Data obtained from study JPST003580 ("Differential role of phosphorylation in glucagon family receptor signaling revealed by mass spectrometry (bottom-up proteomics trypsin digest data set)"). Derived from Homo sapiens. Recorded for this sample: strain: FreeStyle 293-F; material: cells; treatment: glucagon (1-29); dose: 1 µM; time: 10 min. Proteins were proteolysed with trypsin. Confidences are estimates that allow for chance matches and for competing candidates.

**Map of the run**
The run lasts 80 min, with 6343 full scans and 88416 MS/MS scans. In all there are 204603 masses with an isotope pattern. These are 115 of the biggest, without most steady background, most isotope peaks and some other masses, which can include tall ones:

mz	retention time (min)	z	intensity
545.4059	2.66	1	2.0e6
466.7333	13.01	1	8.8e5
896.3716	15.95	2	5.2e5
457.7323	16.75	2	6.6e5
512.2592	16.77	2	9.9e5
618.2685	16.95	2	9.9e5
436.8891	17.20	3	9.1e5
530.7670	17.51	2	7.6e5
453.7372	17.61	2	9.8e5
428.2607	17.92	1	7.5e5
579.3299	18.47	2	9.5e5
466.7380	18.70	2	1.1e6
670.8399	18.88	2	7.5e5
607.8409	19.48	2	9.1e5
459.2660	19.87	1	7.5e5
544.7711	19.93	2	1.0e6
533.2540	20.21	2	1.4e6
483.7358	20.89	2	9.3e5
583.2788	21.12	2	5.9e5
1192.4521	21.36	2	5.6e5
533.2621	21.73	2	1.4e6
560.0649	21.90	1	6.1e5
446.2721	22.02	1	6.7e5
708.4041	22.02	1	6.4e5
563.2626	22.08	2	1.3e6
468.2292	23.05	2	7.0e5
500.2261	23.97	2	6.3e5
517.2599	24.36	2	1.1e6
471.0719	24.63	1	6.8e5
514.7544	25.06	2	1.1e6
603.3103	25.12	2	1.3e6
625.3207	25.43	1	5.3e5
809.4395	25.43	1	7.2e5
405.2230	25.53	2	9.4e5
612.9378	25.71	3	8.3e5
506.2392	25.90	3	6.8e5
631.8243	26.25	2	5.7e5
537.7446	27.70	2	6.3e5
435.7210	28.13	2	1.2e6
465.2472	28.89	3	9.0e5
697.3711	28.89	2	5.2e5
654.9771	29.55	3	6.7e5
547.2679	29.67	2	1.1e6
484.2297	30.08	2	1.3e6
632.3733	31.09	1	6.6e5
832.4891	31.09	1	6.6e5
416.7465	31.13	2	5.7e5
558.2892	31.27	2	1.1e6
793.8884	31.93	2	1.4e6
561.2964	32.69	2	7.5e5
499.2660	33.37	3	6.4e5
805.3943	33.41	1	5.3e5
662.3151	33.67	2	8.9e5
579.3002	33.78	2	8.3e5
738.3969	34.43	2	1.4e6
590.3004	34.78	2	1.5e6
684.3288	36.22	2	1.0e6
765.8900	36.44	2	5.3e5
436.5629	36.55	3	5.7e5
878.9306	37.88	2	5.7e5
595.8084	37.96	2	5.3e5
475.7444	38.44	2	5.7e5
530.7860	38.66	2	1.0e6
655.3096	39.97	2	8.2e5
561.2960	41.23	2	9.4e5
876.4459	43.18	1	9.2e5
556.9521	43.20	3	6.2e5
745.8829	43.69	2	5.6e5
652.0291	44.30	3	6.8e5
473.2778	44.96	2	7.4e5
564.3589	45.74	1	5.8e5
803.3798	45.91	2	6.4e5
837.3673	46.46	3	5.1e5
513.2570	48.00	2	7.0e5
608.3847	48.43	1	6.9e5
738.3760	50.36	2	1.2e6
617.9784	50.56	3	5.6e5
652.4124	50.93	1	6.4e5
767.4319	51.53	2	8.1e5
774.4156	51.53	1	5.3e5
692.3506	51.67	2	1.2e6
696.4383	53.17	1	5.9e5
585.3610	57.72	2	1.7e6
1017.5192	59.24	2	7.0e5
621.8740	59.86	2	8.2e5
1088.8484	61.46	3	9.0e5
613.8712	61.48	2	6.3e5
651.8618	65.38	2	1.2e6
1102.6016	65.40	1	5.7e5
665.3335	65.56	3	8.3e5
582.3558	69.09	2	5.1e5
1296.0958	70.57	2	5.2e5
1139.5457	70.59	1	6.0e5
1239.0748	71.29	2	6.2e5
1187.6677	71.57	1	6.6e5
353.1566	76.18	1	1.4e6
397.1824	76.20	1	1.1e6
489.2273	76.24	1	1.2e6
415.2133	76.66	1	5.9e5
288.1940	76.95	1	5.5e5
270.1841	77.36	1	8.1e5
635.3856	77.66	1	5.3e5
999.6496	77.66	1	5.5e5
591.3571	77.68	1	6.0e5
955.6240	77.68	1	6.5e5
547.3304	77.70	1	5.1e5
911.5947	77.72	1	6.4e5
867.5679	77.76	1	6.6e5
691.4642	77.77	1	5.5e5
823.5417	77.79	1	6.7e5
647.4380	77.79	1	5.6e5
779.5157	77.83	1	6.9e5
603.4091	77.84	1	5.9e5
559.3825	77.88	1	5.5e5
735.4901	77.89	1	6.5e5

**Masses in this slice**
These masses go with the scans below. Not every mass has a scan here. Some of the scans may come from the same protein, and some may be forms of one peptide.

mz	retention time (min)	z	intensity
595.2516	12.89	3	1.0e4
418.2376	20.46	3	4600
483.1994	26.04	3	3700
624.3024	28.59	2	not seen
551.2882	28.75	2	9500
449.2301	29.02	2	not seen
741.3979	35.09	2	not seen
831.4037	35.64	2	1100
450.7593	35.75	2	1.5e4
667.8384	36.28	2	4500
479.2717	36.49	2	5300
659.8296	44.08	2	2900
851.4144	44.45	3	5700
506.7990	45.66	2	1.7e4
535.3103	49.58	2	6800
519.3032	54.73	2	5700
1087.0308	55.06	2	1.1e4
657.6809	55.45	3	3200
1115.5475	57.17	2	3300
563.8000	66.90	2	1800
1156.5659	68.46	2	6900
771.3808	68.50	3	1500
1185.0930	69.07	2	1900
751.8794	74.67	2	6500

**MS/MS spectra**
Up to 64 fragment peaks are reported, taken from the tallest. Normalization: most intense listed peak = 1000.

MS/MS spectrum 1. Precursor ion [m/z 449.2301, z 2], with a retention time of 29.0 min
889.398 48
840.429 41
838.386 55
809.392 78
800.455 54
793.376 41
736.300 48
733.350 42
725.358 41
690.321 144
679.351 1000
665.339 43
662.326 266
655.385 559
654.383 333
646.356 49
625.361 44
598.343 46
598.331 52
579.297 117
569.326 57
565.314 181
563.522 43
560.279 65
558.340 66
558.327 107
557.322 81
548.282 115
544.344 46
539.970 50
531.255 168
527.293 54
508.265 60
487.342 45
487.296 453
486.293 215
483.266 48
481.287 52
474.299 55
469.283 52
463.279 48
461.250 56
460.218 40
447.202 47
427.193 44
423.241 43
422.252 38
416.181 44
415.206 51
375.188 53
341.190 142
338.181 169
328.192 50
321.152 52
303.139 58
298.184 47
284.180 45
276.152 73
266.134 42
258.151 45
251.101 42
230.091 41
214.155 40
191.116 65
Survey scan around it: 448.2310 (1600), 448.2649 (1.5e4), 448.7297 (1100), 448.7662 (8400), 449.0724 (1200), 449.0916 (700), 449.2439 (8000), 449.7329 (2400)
Fragment ions: 191.116 [a2]; 321.152 [y2-NH3]; 338.181 [y2]; 447.202 [b4]; 548.282 [y4-NH3]; 560.279 [b5]; 565.314 [y4]; 662.326 [y5-NH3]; 679.351 [y5]; 809.392 [y6-NH3]
Peptide candidates: {"AFNNIYR": "95%"}

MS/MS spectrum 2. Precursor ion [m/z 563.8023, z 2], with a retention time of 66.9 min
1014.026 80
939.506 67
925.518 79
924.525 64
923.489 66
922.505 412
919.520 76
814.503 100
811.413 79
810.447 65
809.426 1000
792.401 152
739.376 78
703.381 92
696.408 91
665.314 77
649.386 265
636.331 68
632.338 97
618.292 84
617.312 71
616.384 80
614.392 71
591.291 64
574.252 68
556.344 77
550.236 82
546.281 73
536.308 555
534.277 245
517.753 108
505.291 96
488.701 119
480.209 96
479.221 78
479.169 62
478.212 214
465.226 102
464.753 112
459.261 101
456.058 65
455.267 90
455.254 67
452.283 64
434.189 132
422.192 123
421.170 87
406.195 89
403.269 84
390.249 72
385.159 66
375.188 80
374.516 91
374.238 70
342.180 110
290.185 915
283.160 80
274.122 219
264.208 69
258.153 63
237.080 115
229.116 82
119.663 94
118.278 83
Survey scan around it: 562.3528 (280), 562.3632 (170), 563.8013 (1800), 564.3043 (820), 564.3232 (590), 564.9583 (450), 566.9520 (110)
Fragment ions: 274.122 [int(LC[Carbamidomethyl])]; 290.185 [a2]; 478.212 [b3]; 534.277 [int(LC[Carbamidomethyl]IF)]; 536.308 [y4]; 591.291 [b4]; 649.386 [y5]; 792.401 [y6-NH3]; 809.426 [y6]; 922.505 [y7]
Peptide candidates: {"[Carbamidomethyl]-FLC[Carbamidomethyl]IFLEK": "85%", "something unlisted": "15%"}

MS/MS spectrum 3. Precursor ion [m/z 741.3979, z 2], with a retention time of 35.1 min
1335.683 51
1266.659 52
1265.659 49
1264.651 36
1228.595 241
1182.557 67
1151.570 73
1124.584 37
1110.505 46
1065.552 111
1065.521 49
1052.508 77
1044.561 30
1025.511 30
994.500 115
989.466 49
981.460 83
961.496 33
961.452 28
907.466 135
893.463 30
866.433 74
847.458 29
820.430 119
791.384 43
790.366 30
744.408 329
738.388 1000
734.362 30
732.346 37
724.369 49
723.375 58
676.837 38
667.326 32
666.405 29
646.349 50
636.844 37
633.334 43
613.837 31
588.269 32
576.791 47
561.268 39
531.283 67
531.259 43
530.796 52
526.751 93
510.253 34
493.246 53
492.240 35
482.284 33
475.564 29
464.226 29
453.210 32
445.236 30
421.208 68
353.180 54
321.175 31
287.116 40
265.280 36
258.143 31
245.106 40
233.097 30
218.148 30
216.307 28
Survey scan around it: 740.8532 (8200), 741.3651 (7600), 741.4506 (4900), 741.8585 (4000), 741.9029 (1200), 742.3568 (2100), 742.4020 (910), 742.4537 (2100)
Fragment ions: 218.148 [y2]; 421.208 [y8-H2O 2+]; 493.246 [b5-NH3]; 526.751 [b10 2+]; 738.388 [b7]; 744.408 [y7]; 1052.508 [b10]; 1151.570 [b11]; 1264.651 [b12]; 1265.659 [b12 iso1]; 1266.659 [b12 iso2]; 1335.683 [b13]
Peptide candidates: {"[Carbamidomethyl]-RPGAALDPGC[Carbamidomethyl]VLAK": "35%", "something unlisted": "65%"}

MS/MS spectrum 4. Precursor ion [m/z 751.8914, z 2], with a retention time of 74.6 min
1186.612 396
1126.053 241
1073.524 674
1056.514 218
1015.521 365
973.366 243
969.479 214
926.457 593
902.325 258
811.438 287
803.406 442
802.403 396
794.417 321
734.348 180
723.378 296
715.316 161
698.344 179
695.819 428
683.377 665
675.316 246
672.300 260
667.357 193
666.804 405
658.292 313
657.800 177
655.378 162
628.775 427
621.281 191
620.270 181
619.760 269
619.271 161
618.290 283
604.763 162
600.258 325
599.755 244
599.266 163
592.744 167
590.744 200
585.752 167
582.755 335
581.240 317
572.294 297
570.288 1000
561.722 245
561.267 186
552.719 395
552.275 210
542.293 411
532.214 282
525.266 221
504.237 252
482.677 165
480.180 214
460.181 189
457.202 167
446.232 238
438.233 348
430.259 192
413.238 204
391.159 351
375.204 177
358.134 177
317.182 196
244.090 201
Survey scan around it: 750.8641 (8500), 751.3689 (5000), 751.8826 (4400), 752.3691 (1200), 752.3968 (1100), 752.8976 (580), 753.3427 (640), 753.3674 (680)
Fragment ions: 317.182 [y3]; 358.134 [int(DQGG)]; 375.204 [int(FIN)]; 391.159 [int(QDF)]; 413.238 [y4-NH3]; 542.293 [a6]; 552.275 [b6-H2O]; 570.288 [b6]; 655.378 [a7]; 683.377 [b7]; 802.403 [y7-H2O]; 811.438 [b8]; 926.457 [b9]; 1073.524 [b10]; 1186.612 [b11]
Peptide candidates: {"LDQGGVIQDFINAL": "85%", "something unlisted": "15%"}

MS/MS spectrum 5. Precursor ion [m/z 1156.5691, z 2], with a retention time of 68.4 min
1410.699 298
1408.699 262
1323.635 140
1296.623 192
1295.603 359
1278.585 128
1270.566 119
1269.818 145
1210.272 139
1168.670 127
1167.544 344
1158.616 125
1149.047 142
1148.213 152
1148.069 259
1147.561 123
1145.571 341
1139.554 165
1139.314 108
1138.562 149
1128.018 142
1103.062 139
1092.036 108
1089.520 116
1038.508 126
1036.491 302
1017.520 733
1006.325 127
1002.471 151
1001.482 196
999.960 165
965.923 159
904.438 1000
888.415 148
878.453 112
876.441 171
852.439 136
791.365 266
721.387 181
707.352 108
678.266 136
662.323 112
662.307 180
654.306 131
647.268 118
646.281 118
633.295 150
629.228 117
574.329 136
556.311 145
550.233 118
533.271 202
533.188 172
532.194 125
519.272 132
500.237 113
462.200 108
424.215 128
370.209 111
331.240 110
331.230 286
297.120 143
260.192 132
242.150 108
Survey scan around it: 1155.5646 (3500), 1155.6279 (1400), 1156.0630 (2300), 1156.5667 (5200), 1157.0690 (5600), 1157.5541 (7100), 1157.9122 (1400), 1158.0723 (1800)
Fragment ions: 242.150 [b2]; 260.192 [y2]; 331.230 [y3]; 370.209 [b3]; 462.200 [int(FENA)]; 533.271 [b4]; 556.311 [y5-H2O]; 574.329 [y5]; 662.307 [b5]; 721.387 [y6]; 791.365 [b6]; 876.441 [a7]; 904.438 [b7]; 1017.520 [b8]; 1145.571 [b9]; 1147.561 [prec-H2O 2+]; 1148.069 [prec-NH3 2+]; 1167.544 [y10]; 1278.585 [y11-NH3]; 1295.603 [y11]; 1408.699 [y12]
Peptide candidates: {"LQQYEEIIQSTEEFENALK": "99%"}

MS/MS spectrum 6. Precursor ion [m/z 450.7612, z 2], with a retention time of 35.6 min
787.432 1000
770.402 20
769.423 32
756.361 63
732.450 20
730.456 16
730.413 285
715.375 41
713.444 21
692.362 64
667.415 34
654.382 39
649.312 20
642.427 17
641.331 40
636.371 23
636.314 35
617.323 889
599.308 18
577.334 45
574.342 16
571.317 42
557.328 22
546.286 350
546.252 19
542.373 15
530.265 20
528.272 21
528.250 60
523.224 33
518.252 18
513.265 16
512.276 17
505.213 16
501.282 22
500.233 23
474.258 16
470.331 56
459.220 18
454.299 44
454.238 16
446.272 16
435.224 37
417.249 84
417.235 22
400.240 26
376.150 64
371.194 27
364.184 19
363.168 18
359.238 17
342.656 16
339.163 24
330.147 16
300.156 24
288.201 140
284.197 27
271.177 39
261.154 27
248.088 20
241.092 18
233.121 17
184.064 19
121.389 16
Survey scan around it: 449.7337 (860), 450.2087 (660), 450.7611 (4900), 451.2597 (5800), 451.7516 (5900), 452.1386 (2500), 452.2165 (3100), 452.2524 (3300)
Fragment ions: 271.177 [y2-NH3]; 284.197 [b3]; 288.201 [y2]; 300.156 [y5-H2O 2+]; 371.194 [int(GLAE)]; 417.249 [y3]; 528.272 [y4-H2O]; 546.286 [y4]; 599.308 [y5-H2O]; 617.323 [y5]; 730.413 [y6]; 769.423 [y7-H2O]; 770.402 [y7-NH3]; 787.432 [y7]
Peptide candidates: {"IGLAEEIR": "99%"}

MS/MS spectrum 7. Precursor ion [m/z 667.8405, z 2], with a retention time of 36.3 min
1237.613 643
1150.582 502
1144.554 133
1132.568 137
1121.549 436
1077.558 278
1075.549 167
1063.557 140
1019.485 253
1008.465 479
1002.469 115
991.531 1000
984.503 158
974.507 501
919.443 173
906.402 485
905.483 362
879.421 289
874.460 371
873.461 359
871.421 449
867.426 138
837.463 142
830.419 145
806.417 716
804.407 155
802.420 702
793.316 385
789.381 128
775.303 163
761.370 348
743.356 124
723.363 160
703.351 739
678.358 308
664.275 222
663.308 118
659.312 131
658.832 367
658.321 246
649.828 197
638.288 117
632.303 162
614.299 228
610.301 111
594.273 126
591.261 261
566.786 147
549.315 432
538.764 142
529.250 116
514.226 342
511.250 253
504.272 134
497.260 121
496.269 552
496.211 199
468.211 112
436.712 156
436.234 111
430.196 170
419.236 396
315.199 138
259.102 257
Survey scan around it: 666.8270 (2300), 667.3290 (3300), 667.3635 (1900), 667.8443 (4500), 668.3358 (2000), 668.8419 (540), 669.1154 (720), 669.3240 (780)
Fragment ions: 430.196 [b5]; 436.234 [y3]; 511.250 [b6-H2O]; 549.315 [y4]; 566.786 [y10-H2O 2+]; 610.301 [y11-H2O 2+]; 658.832 [prec-H2O 2+]; 678.358 [y5]; 789.381 [y6-NH3]; 806.417 [y6]; 905.483 [y7]; 1063.557 [y9]; 1132.568 [y10-H2O]; 1150.582 [y10]; 1237.613 [y11]
Peptide candidates: {"PSSGTVQELNFR": "99%"}

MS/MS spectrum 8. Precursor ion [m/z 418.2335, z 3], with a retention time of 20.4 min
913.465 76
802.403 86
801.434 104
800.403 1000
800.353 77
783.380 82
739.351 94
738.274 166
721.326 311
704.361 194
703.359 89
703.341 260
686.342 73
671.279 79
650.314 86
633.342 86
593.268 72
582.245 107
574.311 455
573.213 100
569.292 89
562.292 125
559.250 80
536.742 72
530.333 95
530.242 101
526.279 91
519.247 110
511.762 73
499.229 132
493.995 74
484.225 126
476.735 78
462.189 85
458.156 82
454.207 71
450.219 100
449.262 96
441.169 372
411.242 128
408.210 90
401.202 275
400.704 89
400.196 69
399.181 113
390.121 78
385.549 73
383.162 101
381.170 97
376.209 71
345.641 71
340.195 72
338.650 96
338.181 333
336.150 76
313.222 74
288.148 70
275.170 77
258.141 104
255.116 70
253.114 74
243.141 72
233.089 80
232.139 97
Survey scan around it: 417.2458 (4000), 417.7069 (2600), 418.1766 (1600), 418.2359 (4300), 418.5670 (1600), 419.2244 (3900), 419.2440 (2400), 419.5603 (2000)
Fragment ions: 243.141 [b2]; 340.195 [b3]; 400.196 [int(YHV)]; 400.704 [y6 2+]; 411.242 [y3]; 574.311 [y4]; 703.359 [y5]; 783.380 [y6-NH3]; 800.403 [y6]
Peptide candidates: {"[Carbamidomethyl]-GKPLPEYHVR": "65%", "something unlisted": "35%"}

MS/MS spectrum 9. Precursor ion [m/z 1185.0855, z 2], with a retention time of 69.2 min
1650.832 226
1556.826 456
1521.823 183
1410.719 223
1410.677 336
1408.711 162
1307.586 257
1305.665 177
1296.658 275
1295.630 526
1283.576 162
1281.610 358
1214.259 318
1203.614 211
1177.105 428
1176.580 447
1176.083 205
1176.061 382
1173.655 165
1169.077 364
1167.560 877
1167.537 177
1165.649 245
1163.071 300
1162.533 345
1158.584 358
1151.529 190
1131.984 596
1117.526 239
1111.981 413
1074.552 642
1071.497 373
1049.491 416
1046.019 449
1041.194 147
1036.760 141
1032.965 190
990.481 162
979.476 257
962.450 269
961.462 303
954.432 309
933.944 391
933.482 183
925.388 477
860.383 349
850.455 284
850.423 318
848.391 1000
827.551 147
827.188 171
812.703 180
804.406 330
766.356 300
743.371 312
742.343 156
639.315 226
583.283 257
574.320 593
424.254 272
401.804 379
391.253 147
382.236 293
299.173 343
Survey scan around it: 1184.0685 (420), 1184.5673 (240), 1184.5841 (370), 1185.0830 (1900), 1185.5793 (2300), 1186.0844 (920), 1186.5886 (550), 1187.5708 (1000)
Compared with scan 5, the neutral mass is about 57.03 Da heavier. Recurring here: that scan's y5, y10, y11 and y12. Moved by the same mass: scan 5's b6 to 848.391, b7 to 961.462, b8 to 1074.552.
Fragment ions: 299.173 [b2]; 574.320 [y5]; 639.315 [y11-H2O 2+]; 848.391 [b6]; 850.423 [y7]; 961.462 [b7]; 962.450 [y8-NH3]; 979.476 [y8]; 1074.552 [b8]; 1167.560 [y10]; 1176.083 [prec-H2O 2+]; 1176.580 [prec-NH3 2+]; 1295.630 [y11]; 1408.711 [y12]; 1650.832 [y14]
Peptide candidates: {"[Carbamidomethyl]-LQQYEEIIQSTEEFENALK": "65%", "something unlisted": "35%"}

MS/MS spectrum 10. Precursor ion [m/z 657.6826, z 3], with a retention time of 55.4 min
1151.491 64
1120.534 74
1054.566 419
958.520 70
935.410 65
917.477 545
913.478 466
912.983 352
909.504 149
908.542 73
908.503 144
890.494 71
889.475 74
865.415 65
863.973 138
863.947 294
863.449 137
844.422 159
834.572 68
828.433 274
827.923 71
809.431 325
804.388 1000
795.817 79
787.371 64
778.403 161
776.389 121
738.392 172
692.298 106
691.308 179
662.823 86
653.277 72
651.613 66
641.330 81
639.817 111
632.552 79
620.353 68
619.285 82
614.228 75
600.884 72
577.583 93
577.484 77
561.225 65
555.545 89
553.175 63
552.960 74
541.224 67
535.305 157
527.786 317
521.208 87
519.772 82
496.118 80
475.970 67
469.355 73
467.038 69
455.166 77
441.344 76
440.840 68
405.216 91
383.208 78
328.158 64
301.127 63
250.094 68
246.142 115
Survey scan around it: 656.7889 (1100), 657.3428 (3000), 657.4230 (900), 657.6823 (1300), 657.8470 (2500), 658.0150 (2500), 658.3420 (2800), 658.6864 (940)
Fragment ions: 246.142 [y2]; 527.786 [y9 2+]; 691.308 [b5]; 738.392 [int(PIYHQV)]; 776.389 [a6]; 778.403 [b12 2+]; 787.371 [b6-NH3]; 804.388 [b6]; 827.923 [b13 2+]; 844.422 [y7]; 863.449 [b14 2+]; 889.475 [a7]; 912.983 [b15 2+]; 913.478 [b15 2+ iso1]; 917.477 [b7]; 1054.566 [y9]
Peptide candidates: {"EREEFLIPIYHQVAVQ": "99%"}

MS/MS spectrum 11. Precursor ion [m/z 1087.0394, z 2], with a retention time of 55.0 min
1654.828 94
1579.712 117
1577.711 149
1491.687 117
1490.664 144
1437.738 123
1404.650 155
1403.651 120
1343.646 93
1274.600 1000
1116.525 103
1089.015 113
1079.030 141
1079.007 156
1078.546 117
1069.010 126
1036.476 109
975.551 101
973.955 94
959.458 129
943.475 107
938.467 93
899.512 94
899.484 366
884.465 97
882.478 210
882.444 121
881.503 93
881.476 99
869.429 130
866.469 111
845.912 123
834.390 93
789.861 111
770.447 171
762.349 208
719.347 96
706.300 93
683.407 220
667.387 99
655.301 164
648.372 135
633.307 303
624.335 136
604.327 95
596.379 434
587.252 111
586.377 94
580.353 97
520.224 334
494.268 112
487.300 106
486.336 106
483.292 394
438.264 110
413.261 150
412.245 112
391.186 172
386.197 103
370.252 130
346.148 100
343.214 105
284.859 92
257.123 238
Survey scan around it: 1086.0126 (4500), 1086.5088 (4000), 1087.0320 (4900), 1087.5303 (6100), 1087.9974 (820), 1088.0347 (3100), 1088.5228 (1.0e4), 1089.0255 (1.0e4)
Fragment ions: 257.123 [int(ANA)]; 391.186 [y3]; 483.292 [b5]; 520.224 [y4]; 596.379 [b6]; 633.307 [y5]; 683.407 [b7]; 762.349 [y6]; 770.447 [b8]; 845.912 [y15 2+]; 881.476 [b9-H2O]; 882.444 [b9-NH3]; 899.484 [b9]; 973.955 [y18 2+]; 1078.546 [prec-NH3 2+]; 1274.600 [y11]; 1403.651 [y12]; 1404.650 [y12 iso1]; 1490.664 [y13]; 1577.711 [y14]
Peptide candidates: {"IIANALSSEPAC[Carbamidomethyl]LAEIEEDK": "99%"}

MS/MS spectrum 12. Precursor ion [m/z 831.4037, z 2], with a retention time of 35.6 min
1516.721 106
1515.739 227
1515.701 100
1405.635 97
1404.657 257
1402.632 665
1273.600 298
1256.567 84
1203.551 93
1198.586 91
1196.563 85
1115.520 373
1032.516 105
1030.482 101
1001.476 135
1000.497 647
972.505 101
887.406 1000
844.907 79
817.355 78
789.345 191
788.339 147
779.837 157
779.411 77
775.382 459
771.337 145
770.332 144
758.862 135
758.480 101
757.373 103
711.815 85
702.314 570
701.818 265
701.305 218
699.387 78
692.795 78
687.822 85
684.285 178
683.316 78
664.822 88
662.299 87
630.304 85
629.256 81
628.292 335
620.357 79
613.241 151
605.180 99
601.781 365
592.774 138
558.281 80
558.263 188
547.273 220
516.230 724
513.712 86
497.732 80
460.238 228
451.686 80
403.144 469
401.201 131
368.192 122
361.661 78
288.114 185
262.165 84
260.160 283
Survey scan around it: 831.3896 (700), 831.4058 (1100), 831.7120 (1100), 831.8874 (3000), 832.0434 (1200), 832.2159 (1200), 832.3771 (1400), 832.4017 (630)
Fragment ions: 260.160 [y2]; 401.201 [int(SAEL)]; 403.144 [int(DSAE)]; 460.238 [y4]; 516.230 [b4]; 547.273 [y5]; 558.263 [b10 2+]; 592.774 [b11-H2O 2+]; 601.781 [b11 2+]; 613.241 [b5-NH3]; 628.292 [b12-H2O 2+]; 662.299 [y6]; 684.285 [b6-NH3]; 701.305 [b6]; 701.818 [b13 2+]; 757.373 [y7-H2O]; 770.332 [b7-H2O]; 771.337 [b7-H2O iso1]; 775.382 [y7]; 788.339 [b7]; 887.406 [b8]; 1000.497 [b9]; 1032.516 [y10]; 1115.520 [b10]; 1256.567 [b12-NH3]; 1273.600 [b12]; 1402.632 [b13]; 1404.657 [y13]; 1515.701 [b14]
Peptide candidates: {"KEEENASVIDSAELQ": "99%"}

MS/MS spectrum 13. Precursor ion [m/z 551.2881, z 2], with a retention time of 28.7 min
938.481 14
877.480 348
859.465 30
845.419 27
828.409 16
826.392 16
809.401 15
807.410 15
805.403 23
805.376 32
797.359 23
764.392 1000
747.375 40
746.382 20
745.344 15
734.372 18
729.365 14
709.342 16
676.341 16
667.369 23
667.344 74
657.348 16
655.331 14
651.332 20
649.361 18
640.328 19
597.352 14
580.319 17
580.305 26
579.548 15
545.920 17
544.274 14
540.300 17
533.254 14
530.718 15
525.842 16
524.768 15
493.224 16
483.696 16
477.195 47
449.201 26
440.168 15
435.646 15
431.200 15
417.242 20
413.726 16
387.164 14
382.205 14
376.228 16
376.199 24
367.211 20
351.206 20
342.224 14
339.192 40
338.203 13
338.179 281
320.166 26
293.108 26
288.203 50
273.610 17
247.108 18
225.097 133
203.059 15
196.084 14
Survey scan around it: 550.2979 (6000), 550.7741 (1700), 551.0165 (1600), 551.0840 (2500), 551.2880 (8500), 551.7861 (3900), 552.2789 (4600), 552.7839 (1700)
Fragment ions: 225.097 [b2]; 288.203 [y2]; 320.166 [b3-H2O]; 338.179 [b3]; 417.242 [y3]; 477.195 [int(PSYE)]; 493.224 [int(SYEL)]; 580.305 [y4]; 667.344 [y5]; 746.382 [y6-H2O]; 747.375 [y6-NH3]; 764.392 [y6]; 859.465 [y7-H2O]; 877.480 [y7]
Peptide candidates: {"SHLPSYELR": "99%"}

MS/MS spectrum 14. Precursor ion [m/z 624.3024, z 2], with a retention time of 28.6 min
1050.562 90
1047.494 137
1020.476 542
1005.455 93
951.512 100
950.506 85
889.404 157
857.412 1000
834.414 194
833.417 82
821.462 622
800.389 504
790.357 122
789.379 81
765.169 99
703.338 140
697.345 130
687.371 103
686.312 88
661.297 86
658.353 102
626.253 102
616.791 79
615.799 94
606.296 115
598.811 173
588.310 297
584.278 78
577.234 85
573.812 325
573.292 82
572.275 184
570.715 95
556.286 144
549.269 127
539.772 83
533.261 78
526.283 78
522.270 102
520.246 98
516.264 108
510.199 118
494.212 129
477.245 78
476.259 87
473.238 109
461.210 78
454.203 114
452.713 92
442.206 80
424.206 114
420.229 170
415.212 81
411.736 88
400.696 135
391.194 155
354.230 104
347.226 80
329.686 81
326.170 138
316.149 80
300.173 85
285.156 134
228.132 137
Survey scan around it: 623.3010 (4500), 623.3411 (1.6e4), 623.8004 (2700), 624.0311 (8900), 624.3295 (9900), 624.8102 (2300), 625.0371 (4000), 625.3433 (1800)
Fragment ions: 228.132 [b2]; 391.194 [b3]; 400.696 [y7 2+]; 588.310 [y5]; 686.312 [y6-NH3]; 703.338 [y6]; 800.389 [y7]; 857.412 [y8]; 1020.476 [y9]
Peptide candidates: {"NLYGPDAQVDR": "99%"}

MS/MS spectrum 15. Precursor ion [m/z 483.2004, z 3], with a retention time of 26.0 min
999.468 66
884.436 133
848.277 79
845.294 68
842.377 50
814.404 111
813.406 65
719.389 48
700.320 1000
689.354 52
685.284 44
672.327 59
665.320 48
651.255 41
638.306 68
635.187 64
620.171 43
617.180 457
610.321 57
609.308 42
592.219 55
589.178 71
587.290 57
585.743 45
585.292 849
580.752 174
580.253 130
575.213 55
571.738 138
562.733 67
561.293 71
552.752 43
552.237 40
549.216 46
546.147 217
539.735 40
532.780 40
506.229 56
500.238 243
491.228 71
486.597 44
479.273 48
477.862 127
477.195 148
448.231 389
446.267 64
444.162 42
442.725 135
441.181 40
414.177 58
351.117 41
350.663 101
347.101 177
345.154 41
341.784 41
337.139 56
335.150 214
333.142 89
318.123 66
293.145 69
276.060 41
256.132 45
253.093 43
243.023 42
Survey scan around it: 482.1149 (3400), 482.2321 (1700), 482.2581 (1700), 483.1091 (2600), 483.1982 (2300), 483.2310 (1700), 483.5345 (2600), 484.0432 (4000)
Fragment ions: 253.093 [int(DH)]; 293.145 [y4 2+]; 318.123 [y2-NH3]; 335.150 [y2]; 347.101 [int(C[Carbamidomethyl]DA)]; 350.663 [y5 2+]; 442.725 [y7 2+]; 448.231 [y3]; 477.195 [prec-H2O 3+]; 491.228 [y8-H2O 2+]; 500.238 [y8 2+]; 546.147 [b4-H2O]; 571.738 [y9-NH3 2+]; 580.253 [y9 2+]; 580.752 [y9 2+ iso1]; 585.292 [y4]; 617.180 [b5-H2O]; 635.187 [b5]; 651.255 [y10-H2O 2+]; 700.320 [y5]; 813.406 [y6]; 845.294 [b7-H2O]; 884.436 [y7]; 999.468 [y8]
Peptide candidates: {"QC[Carbamidomethyl]C[Carbamidomethyl]DAIDHLC[Carbamidomethyl]R": "99%"}

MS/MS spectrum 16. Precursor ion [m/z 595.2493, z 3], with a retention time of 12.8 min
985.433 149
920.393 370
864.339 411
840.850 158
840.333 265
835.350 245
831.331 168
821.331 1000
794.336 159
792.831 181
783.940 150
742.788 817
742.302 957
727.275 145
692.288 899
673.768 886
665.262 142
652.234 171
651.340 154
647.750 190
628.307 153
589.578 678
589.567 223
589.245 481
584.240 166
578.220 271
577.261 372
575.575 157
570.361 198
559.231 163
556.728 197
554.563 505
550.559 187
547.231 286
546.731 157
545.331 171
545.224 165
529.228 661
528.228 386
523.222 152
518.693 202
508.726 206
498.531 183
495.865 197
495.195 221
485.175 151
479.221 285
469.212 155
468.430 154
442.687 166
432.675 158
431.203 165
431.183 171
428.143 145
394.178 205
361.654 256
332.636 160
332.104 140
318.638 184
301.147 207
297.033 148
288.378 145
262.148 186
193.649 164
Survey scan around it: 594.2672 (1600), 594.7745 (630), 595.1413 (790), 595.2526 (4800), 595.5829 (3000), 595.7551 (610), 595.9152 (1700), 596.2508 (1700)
Fragment ions: 262.148 [y2]; 301.147 [b3]; 431.183 [y4-NH3]; 432.675 [b7 2+]; 528.228 [y13 3+]; 529.228 [y9 2+]; 546.731 [b9 2+]; 577.261 [y5]; 589.245 [prec-H2O 3+]; 589.578 [prec-NH3 3+]; 665.262 [y11-NH3 2+]; 673.768 [y11 2+]; 692.288 [y6]; 727.275 [b6]; 742.302 [y12 2+]; 821.331 [y7]; 835.350 [y14 2+]; 864.339 [b7]; 920.393 [y8]
Peptide candidates: {"NSVHC[Carbamidomethyl]EHVEDEGESR": "99%"}

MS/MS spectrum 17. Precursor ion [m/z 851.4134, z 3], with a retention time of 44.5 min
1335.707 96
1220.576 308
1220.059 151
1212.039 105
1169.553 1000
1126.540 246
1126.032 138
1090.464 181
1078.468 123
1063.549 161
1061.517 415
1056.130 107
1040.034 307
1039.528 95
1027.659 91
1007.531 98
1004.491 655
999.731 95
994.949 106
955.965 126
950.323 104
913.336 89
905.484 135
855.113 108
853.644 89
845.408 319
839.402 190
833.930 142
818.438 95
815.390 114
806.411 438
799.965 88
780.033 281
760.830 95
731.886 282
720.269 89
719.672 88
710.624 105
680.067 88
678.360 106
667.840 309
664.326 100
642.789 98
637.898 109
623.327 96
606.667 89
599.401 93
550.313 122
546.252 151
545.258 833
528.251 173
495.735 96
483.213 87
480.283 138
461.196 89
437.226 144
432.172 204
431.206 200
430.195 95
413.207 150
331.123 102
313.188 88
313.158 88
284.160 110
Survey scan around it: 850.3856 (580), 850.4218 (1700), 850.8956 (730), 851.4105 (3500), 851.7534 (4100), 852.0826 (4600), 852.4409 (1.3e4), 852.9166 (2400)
Compared with scan 7, the neutral mass is about 1217.55 Da heavier. Shared peaks include that scan's y5, y6, y7 and y9.
Fragment ions: 284.160 [b3-H2O]; 313.188 [int(KPS)]; 331.123 [int(SEN)]; 413.207 [b4-H2O]; 430.195 [int(PSSGT)]; 431.206 [b4]; 432.172 [int(TSEN)]; 545.258 [b5]; 667.840 [y12 2+]; 678.360 [y5]; 731.886 [y13 2+]; 780.033 [y21 3+]; 806.411 [y6]; 833.930 [y15 2+]; 845.408 [prec-H2O 3+]; 905.484 [y7]; 955.965 [y17 2+]; 1004.491 [y18 2+]; 1061.517 [y19 2+]; 1063.549 [y9]; 1090.464 [b10]; 1126.032 [y20 2+]; 1126.540 [y20 2+ iso1]; 1169.553 [y21 2+]; 1220.059 [y22 2+]; 1220.576 [y11-NH3]
Peptide candidates: {"ITSENPDEGFKPSSGTVQELNFR": "99%"}

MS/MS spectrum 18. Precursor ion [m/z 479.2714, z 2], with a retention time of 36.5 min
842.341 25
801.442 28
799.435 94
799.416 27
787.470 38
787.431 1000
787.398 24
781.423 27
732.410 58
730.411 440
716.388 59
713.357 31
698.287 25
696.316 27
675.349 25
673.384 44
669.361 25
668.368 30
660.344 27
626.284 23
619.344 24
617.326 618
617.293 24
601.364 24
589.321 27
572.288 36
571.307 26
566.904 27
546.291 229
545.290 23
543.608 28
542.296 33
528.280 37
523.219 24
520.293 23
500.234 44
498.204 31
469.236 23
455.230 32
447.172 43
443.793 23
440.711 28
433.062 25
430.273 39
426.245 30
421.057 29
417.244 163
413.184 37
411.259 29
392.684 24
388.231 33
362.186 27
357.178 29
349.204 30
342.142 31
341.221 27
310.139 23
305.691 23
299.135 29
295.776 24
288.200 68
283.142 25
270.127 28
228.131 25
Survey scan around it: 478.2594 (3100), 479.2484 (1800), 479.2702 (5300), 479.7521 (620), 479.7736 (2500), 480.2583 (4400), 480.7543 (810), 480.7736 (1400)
Compared with scan 6, this peptide measures about 57.02 Da heavier. Recurring here: that scan's y2, y3, y4, y5, y6 and y7. Shifted by that mass: that scan's b3 to 341.221.
Fragment ions: 228.131 [b2]; 288.200 [y2]; 341.221 [b3]; 417.244 [y3]; 528.280 [y4-H2O]; 546.291 [y4]; 617.326 [y5]; 730.411 [y6]; 787.431 [y7]
Peptide candidates: {"[Carbamidomethyl]-IGLAEEIR": "85%", "something unlisted": "15%"}

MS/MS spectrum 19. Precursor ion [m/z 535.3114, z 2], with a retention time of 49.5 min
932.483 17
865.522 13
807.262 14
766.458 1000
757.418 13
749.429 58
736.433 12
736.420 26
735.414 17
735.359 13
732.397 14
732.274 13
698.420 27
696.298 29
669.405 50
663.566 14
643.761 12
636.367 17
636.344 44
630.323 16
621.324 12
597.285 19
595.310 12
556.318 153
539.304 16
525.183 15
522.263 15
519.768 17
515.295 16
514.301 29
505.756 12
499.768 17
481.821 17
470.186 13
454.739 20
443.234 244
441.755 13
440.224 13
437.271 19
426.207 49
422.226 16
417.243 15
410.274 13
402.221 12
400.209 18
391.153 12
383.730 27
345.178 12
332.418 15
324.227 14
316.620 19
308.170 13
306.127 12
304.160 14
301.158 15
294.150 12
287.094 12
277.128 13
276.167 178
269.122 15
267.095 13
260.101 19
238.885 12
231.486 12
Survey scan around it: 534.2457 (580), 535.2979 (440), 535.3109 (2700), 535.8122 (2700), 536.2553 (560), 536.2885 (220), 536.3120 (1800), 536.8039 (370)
Fragment ions: 269.122 [int(PGN)]; 276.167 [a2]; 324.227 [int(PLL)]; 383.730 [y7 2+]; 426.207 [y4-NH3]; 443.234 [y4]; 514.301 [b4]; 556.318 [y5]; 669.405 [y6]; 749.429 [y7-NH3]; 766.458 [y7]; 865.522 [y8]
Peptide candidates: {"[Carbamidomethyl]-FVPLLPGNR": "85%", "something unlisted": "15%"}

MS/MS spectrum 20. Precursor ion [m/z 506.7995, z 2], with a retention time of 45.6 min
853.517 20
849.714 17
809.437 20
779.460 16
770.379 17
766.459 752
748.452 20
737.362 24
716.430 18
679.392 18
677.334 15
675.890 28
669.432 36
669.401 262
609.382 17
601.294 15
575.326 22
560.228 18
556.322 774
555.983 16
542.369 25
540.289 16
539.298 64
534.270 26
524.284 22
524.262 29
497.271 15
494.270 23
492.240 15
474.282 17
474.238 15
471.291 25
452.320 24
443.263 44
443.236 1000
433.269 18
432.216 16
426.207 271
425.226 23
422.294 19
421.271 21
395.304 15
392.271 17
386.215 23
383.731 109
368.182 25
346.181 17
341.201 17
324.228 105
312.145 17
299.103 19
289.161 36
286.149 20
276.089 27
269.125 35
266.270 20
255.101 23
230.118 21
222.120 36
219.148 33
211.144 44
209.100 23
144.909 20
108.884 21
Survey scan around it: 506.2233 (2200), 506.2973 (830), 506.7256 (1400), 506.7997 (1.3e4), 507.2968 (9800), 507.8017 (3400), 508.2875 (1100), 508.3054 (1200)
Relative to scan 19, this peptide measures about 57.02 Da lighter. Recurring here: scan 19's y4, y5, y6, y7 and y7 2+.
Fragment ions: 211.144 [int(PL)]; 219.148 [a2]; 222.120 [y4 2+]; 269.125 [int(PGN)]; 289.161 [y2]; 324.228 [int(PLL)]; 346.181 [y3]; 383.731 [y7 2+]; 425.226 [y4-H2O]; 426.207 [y4-NH3]; 433.269 [y8 2+]; 443.236 [y4]; 539.298 [y5-NH3]; 556.322 [y5]; 669.401 [y6]; 766.459 [y7]
Peptide candidates: {"FVPLLPGNR": "99%"}

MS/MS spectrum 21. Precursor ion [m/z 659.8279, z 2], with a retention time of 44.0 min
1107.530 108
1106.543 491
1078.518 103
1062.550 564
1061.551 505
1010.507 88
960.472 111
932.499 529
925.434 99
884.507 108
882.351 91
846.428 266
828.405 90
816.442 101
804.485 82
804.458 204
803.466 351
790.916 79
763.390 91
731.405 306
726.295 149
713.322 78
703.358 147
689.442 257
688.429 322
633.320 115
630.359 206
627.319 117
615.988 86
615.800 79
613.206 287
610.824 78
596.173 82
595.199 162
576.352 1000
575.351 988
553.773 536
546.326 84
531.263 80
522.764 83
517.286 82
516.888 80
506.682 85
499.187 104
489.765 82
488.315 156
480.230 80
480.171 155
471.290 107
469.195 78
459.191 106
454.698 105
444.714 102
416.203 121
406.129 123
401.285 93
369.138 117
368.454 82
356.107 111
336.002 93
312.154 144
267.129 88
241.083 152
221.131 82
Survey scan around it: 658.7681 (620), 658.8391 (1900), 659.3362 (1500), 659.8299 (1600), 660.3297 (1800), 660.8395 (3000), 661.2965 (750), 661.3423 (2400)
Fragment ions: 241.083 [b2-NH3]; 369.138 [b3-H2O]; 401.285 [y3]; 471.290 [y4-NH3]; 488.315 [y4]; 522.764 [y9-NH3 2+]; 575.351 [y5]; 613.206 [b5-H2O]; 688.429 [y6]; 726.295 [b6-H2O]; 803.466 [y7]; 932.499 [y8]; 1061.551 [y9]; 1062.550 [y9 iso1]
Peptide candidates: {"EQEEDISSLIR": "99%"}

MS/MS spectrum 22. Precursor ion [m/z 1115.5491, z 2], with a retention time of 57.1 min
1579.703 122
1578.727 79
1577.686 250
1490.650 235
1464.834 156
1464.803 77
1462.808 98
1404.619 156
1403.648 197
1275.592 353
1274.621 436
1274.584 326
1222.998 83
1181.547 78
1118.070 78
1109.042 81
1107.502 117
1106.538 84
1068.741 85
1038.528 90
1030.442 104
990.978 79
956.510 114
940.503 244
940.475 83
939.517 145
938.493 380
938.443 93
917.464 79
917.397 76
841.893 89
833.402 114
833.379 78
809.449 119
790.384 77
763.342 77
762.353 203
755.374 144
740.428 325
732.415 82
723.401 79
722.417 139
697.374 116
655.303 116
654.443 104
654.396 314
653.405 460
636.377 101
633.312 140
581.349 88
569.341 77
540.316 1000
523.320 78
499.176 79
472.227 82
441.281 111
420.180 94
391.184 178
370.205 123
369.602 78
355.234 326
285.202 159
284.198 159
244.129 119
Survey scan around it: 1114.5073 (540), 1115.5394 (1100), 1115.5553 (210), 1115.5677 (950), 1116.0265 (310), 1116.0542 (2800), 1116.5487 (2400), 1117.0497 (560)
Compared with scan 11, this peptide measures about 57.02 Da heavier. The peaks in common include that scan's y3, y5, y6, y11, y12, y13 and y14. Moved by the same mass: that scan's b5 to 540.316, b6 to 653.405, b7 to 740.428, b9 to 956.510.
Fragment ions: 244.129 [y2-H2O]; 284.198 [b2]; 355.234 [b3]; 391.184 [y3]; 540.316 [b5]; 633.312 [y5]; 636.377 [b6-NH3]; 653.405 [b6]; 722.417 [b7-H2O]; 723.401 [b7-NH3]; 740.428 [b7]; 762.353 [y6]; 809.449 [b8-H2O]; 833.379 [y7]; 938.443 [y17 2+]; 938.493 [b9-H2O]; 956.510 [b9]; 1106.538 [prec-H2O 2+]; 1274.584 [y11]; 1275.592 [y11 iso1]; 1403.648 [y12]; 1490.650 [y13]; 1577.686 [y14]
Peptide candidates: {"[Carbamidomethyl]-IIANALSSEPAC[Carbamidomethyl]LAEIEEDK": "70%", "something unlisted": "30%"}

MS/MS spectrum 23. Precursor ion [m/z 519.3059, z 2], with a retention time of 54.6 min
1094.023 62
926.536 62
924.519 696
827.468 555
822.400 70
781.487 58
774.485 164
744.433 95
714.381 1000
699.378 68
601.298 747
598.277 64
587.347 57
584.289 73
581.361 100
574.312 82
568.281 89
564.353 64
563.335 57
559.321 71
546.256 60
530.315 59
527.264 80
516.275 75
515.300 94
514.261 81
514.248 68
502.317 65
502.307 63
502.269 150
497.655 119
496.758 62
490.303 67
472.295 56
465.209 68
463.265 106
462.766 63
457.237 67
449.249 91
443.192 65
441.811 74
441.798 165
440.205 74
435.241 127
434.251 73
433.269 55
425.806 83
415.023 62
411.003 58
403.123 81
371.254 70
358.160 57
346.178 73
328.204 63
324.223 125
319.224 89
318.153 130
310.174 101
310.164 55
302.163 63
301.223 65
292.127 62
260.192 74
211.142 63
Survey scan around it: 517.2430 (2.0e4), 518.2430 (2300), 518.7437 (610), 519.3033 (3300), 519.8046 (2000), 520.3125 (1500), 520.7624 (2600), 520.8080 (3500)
Fragment ions: 211.142 [b2]; 292.127 [int(SGF)]; 310.174 [y2]; 324.223 [b3]; 457.237 [y3]; 462.766 [y8 2+]; 514.261 [y4]; 581.361 [b6]; 601.298 [y5]; 714.381 [y6]; 827.468 [y7]; 924.519 [y8]
Peptide candidates: {"LPLISGFYK": "99%"}

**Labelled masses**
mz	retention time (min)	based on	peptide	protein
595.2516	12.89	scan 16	NSVHC[Carbamidomethyl]EHVEDEGESR	ACACA
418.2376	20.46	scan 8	[Carbamidomethyl]-GKPLPEYHVR (uncertain)	PRKDC, if the peptide is right
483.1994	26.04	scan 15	QC[Carbamidomethyl]C[Carbamidomethyl]DAIDHLC[Carbamidomethyl]R	PRKDC
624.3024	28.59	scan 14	NLYGPDAQVDR	PRKDC
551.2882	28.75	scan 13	SHLPSYELR	ACACA (or a close relative)
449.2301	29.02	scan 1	AFNNIYR	PRKDC
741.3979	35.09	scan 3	[Carbamidomethyl]-RPGAALDPGC[Carbamidomethyl]VLAK (only a guess)	ACACA, if the peptide is right
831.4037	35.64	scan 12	KEEENASVIDSAELQ	PRKDC
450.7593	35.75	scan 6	IGLAEEIR	ACACA
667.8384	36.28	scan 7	PSSGTVQELNFR	ACACA (or a close relative)
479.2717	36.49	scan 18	[Carbamidomethyl]-IGLAEEIR	ACACA
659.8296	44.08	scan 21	EQEEDISSLIR	PRKDC
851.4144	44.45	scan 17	ITSENPDEGFKPSSGTVQELNFR	ACACA (or a close relative)
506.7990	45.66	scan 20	FVPLLPGNR	PRKDC
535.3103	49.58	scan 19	[Carbamidomethyl]-FVPLLPGNR	PRKDC
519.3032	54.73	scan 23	LPLISGFYK	PRKDC
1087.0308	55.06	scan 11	IIANALSSEPAC[Carbamidomethyl]LAEIEEDK	PRKDC
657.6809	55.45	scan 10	EREEFLIPIYHQVAVQ	ACACA
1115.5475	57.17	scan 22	[Carbamidomethyl]-IIANALSSEPAC[Carbamidomethyl]LAEIEEDK (uncertain)	PRKDC, if the peptide is right
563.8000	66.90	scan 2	[Carbamidomethyl]-FLC[Carbamidomethyl]IFLEK	PRKDC
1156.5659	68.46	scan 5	LQQYEEIIQSTEEFENALK	ZW10
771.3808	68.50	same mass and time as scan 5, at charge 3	LQQYEEIIQSTEEFENALK	ZW10
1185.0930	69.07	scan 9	[Carbamidomethyl]-LQQYEEIIQSTEEFENALK (uncertain)	ZW10, if the peptide is right
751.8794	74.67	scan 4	LDQGGVIQDFINAL	PRKDC

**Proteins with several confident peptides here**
- Scans 1, 2, 4, 11, 12, 14, 15, 19, 20, 21 and 23: 10 peptides of DNA-dependent protein kinase catalytic subunit (PRKDC, P78527). These scans cover residues 88-95, 660-668, 1081-1087, 1126-1136, 1194-1202, 1435-1445, 3222-3232, 3336-3355, 3426-3440 and 3562-3575 of its 4128 residues. Scans 8 and 22 may belong here too.
- Scans 6, 7, 10, 13, 16, 17 and 18: 6 peptides of Acetyl-CoA carboxylase 1 (ACACA, Q13085). These scans cover residues 510-532, 1088-1096, 1724-1731, 1765-1779 and 2170-2185 of its 2346 residues. 3 of the peptides could also come from a close relative. Scan 3 may belong here too.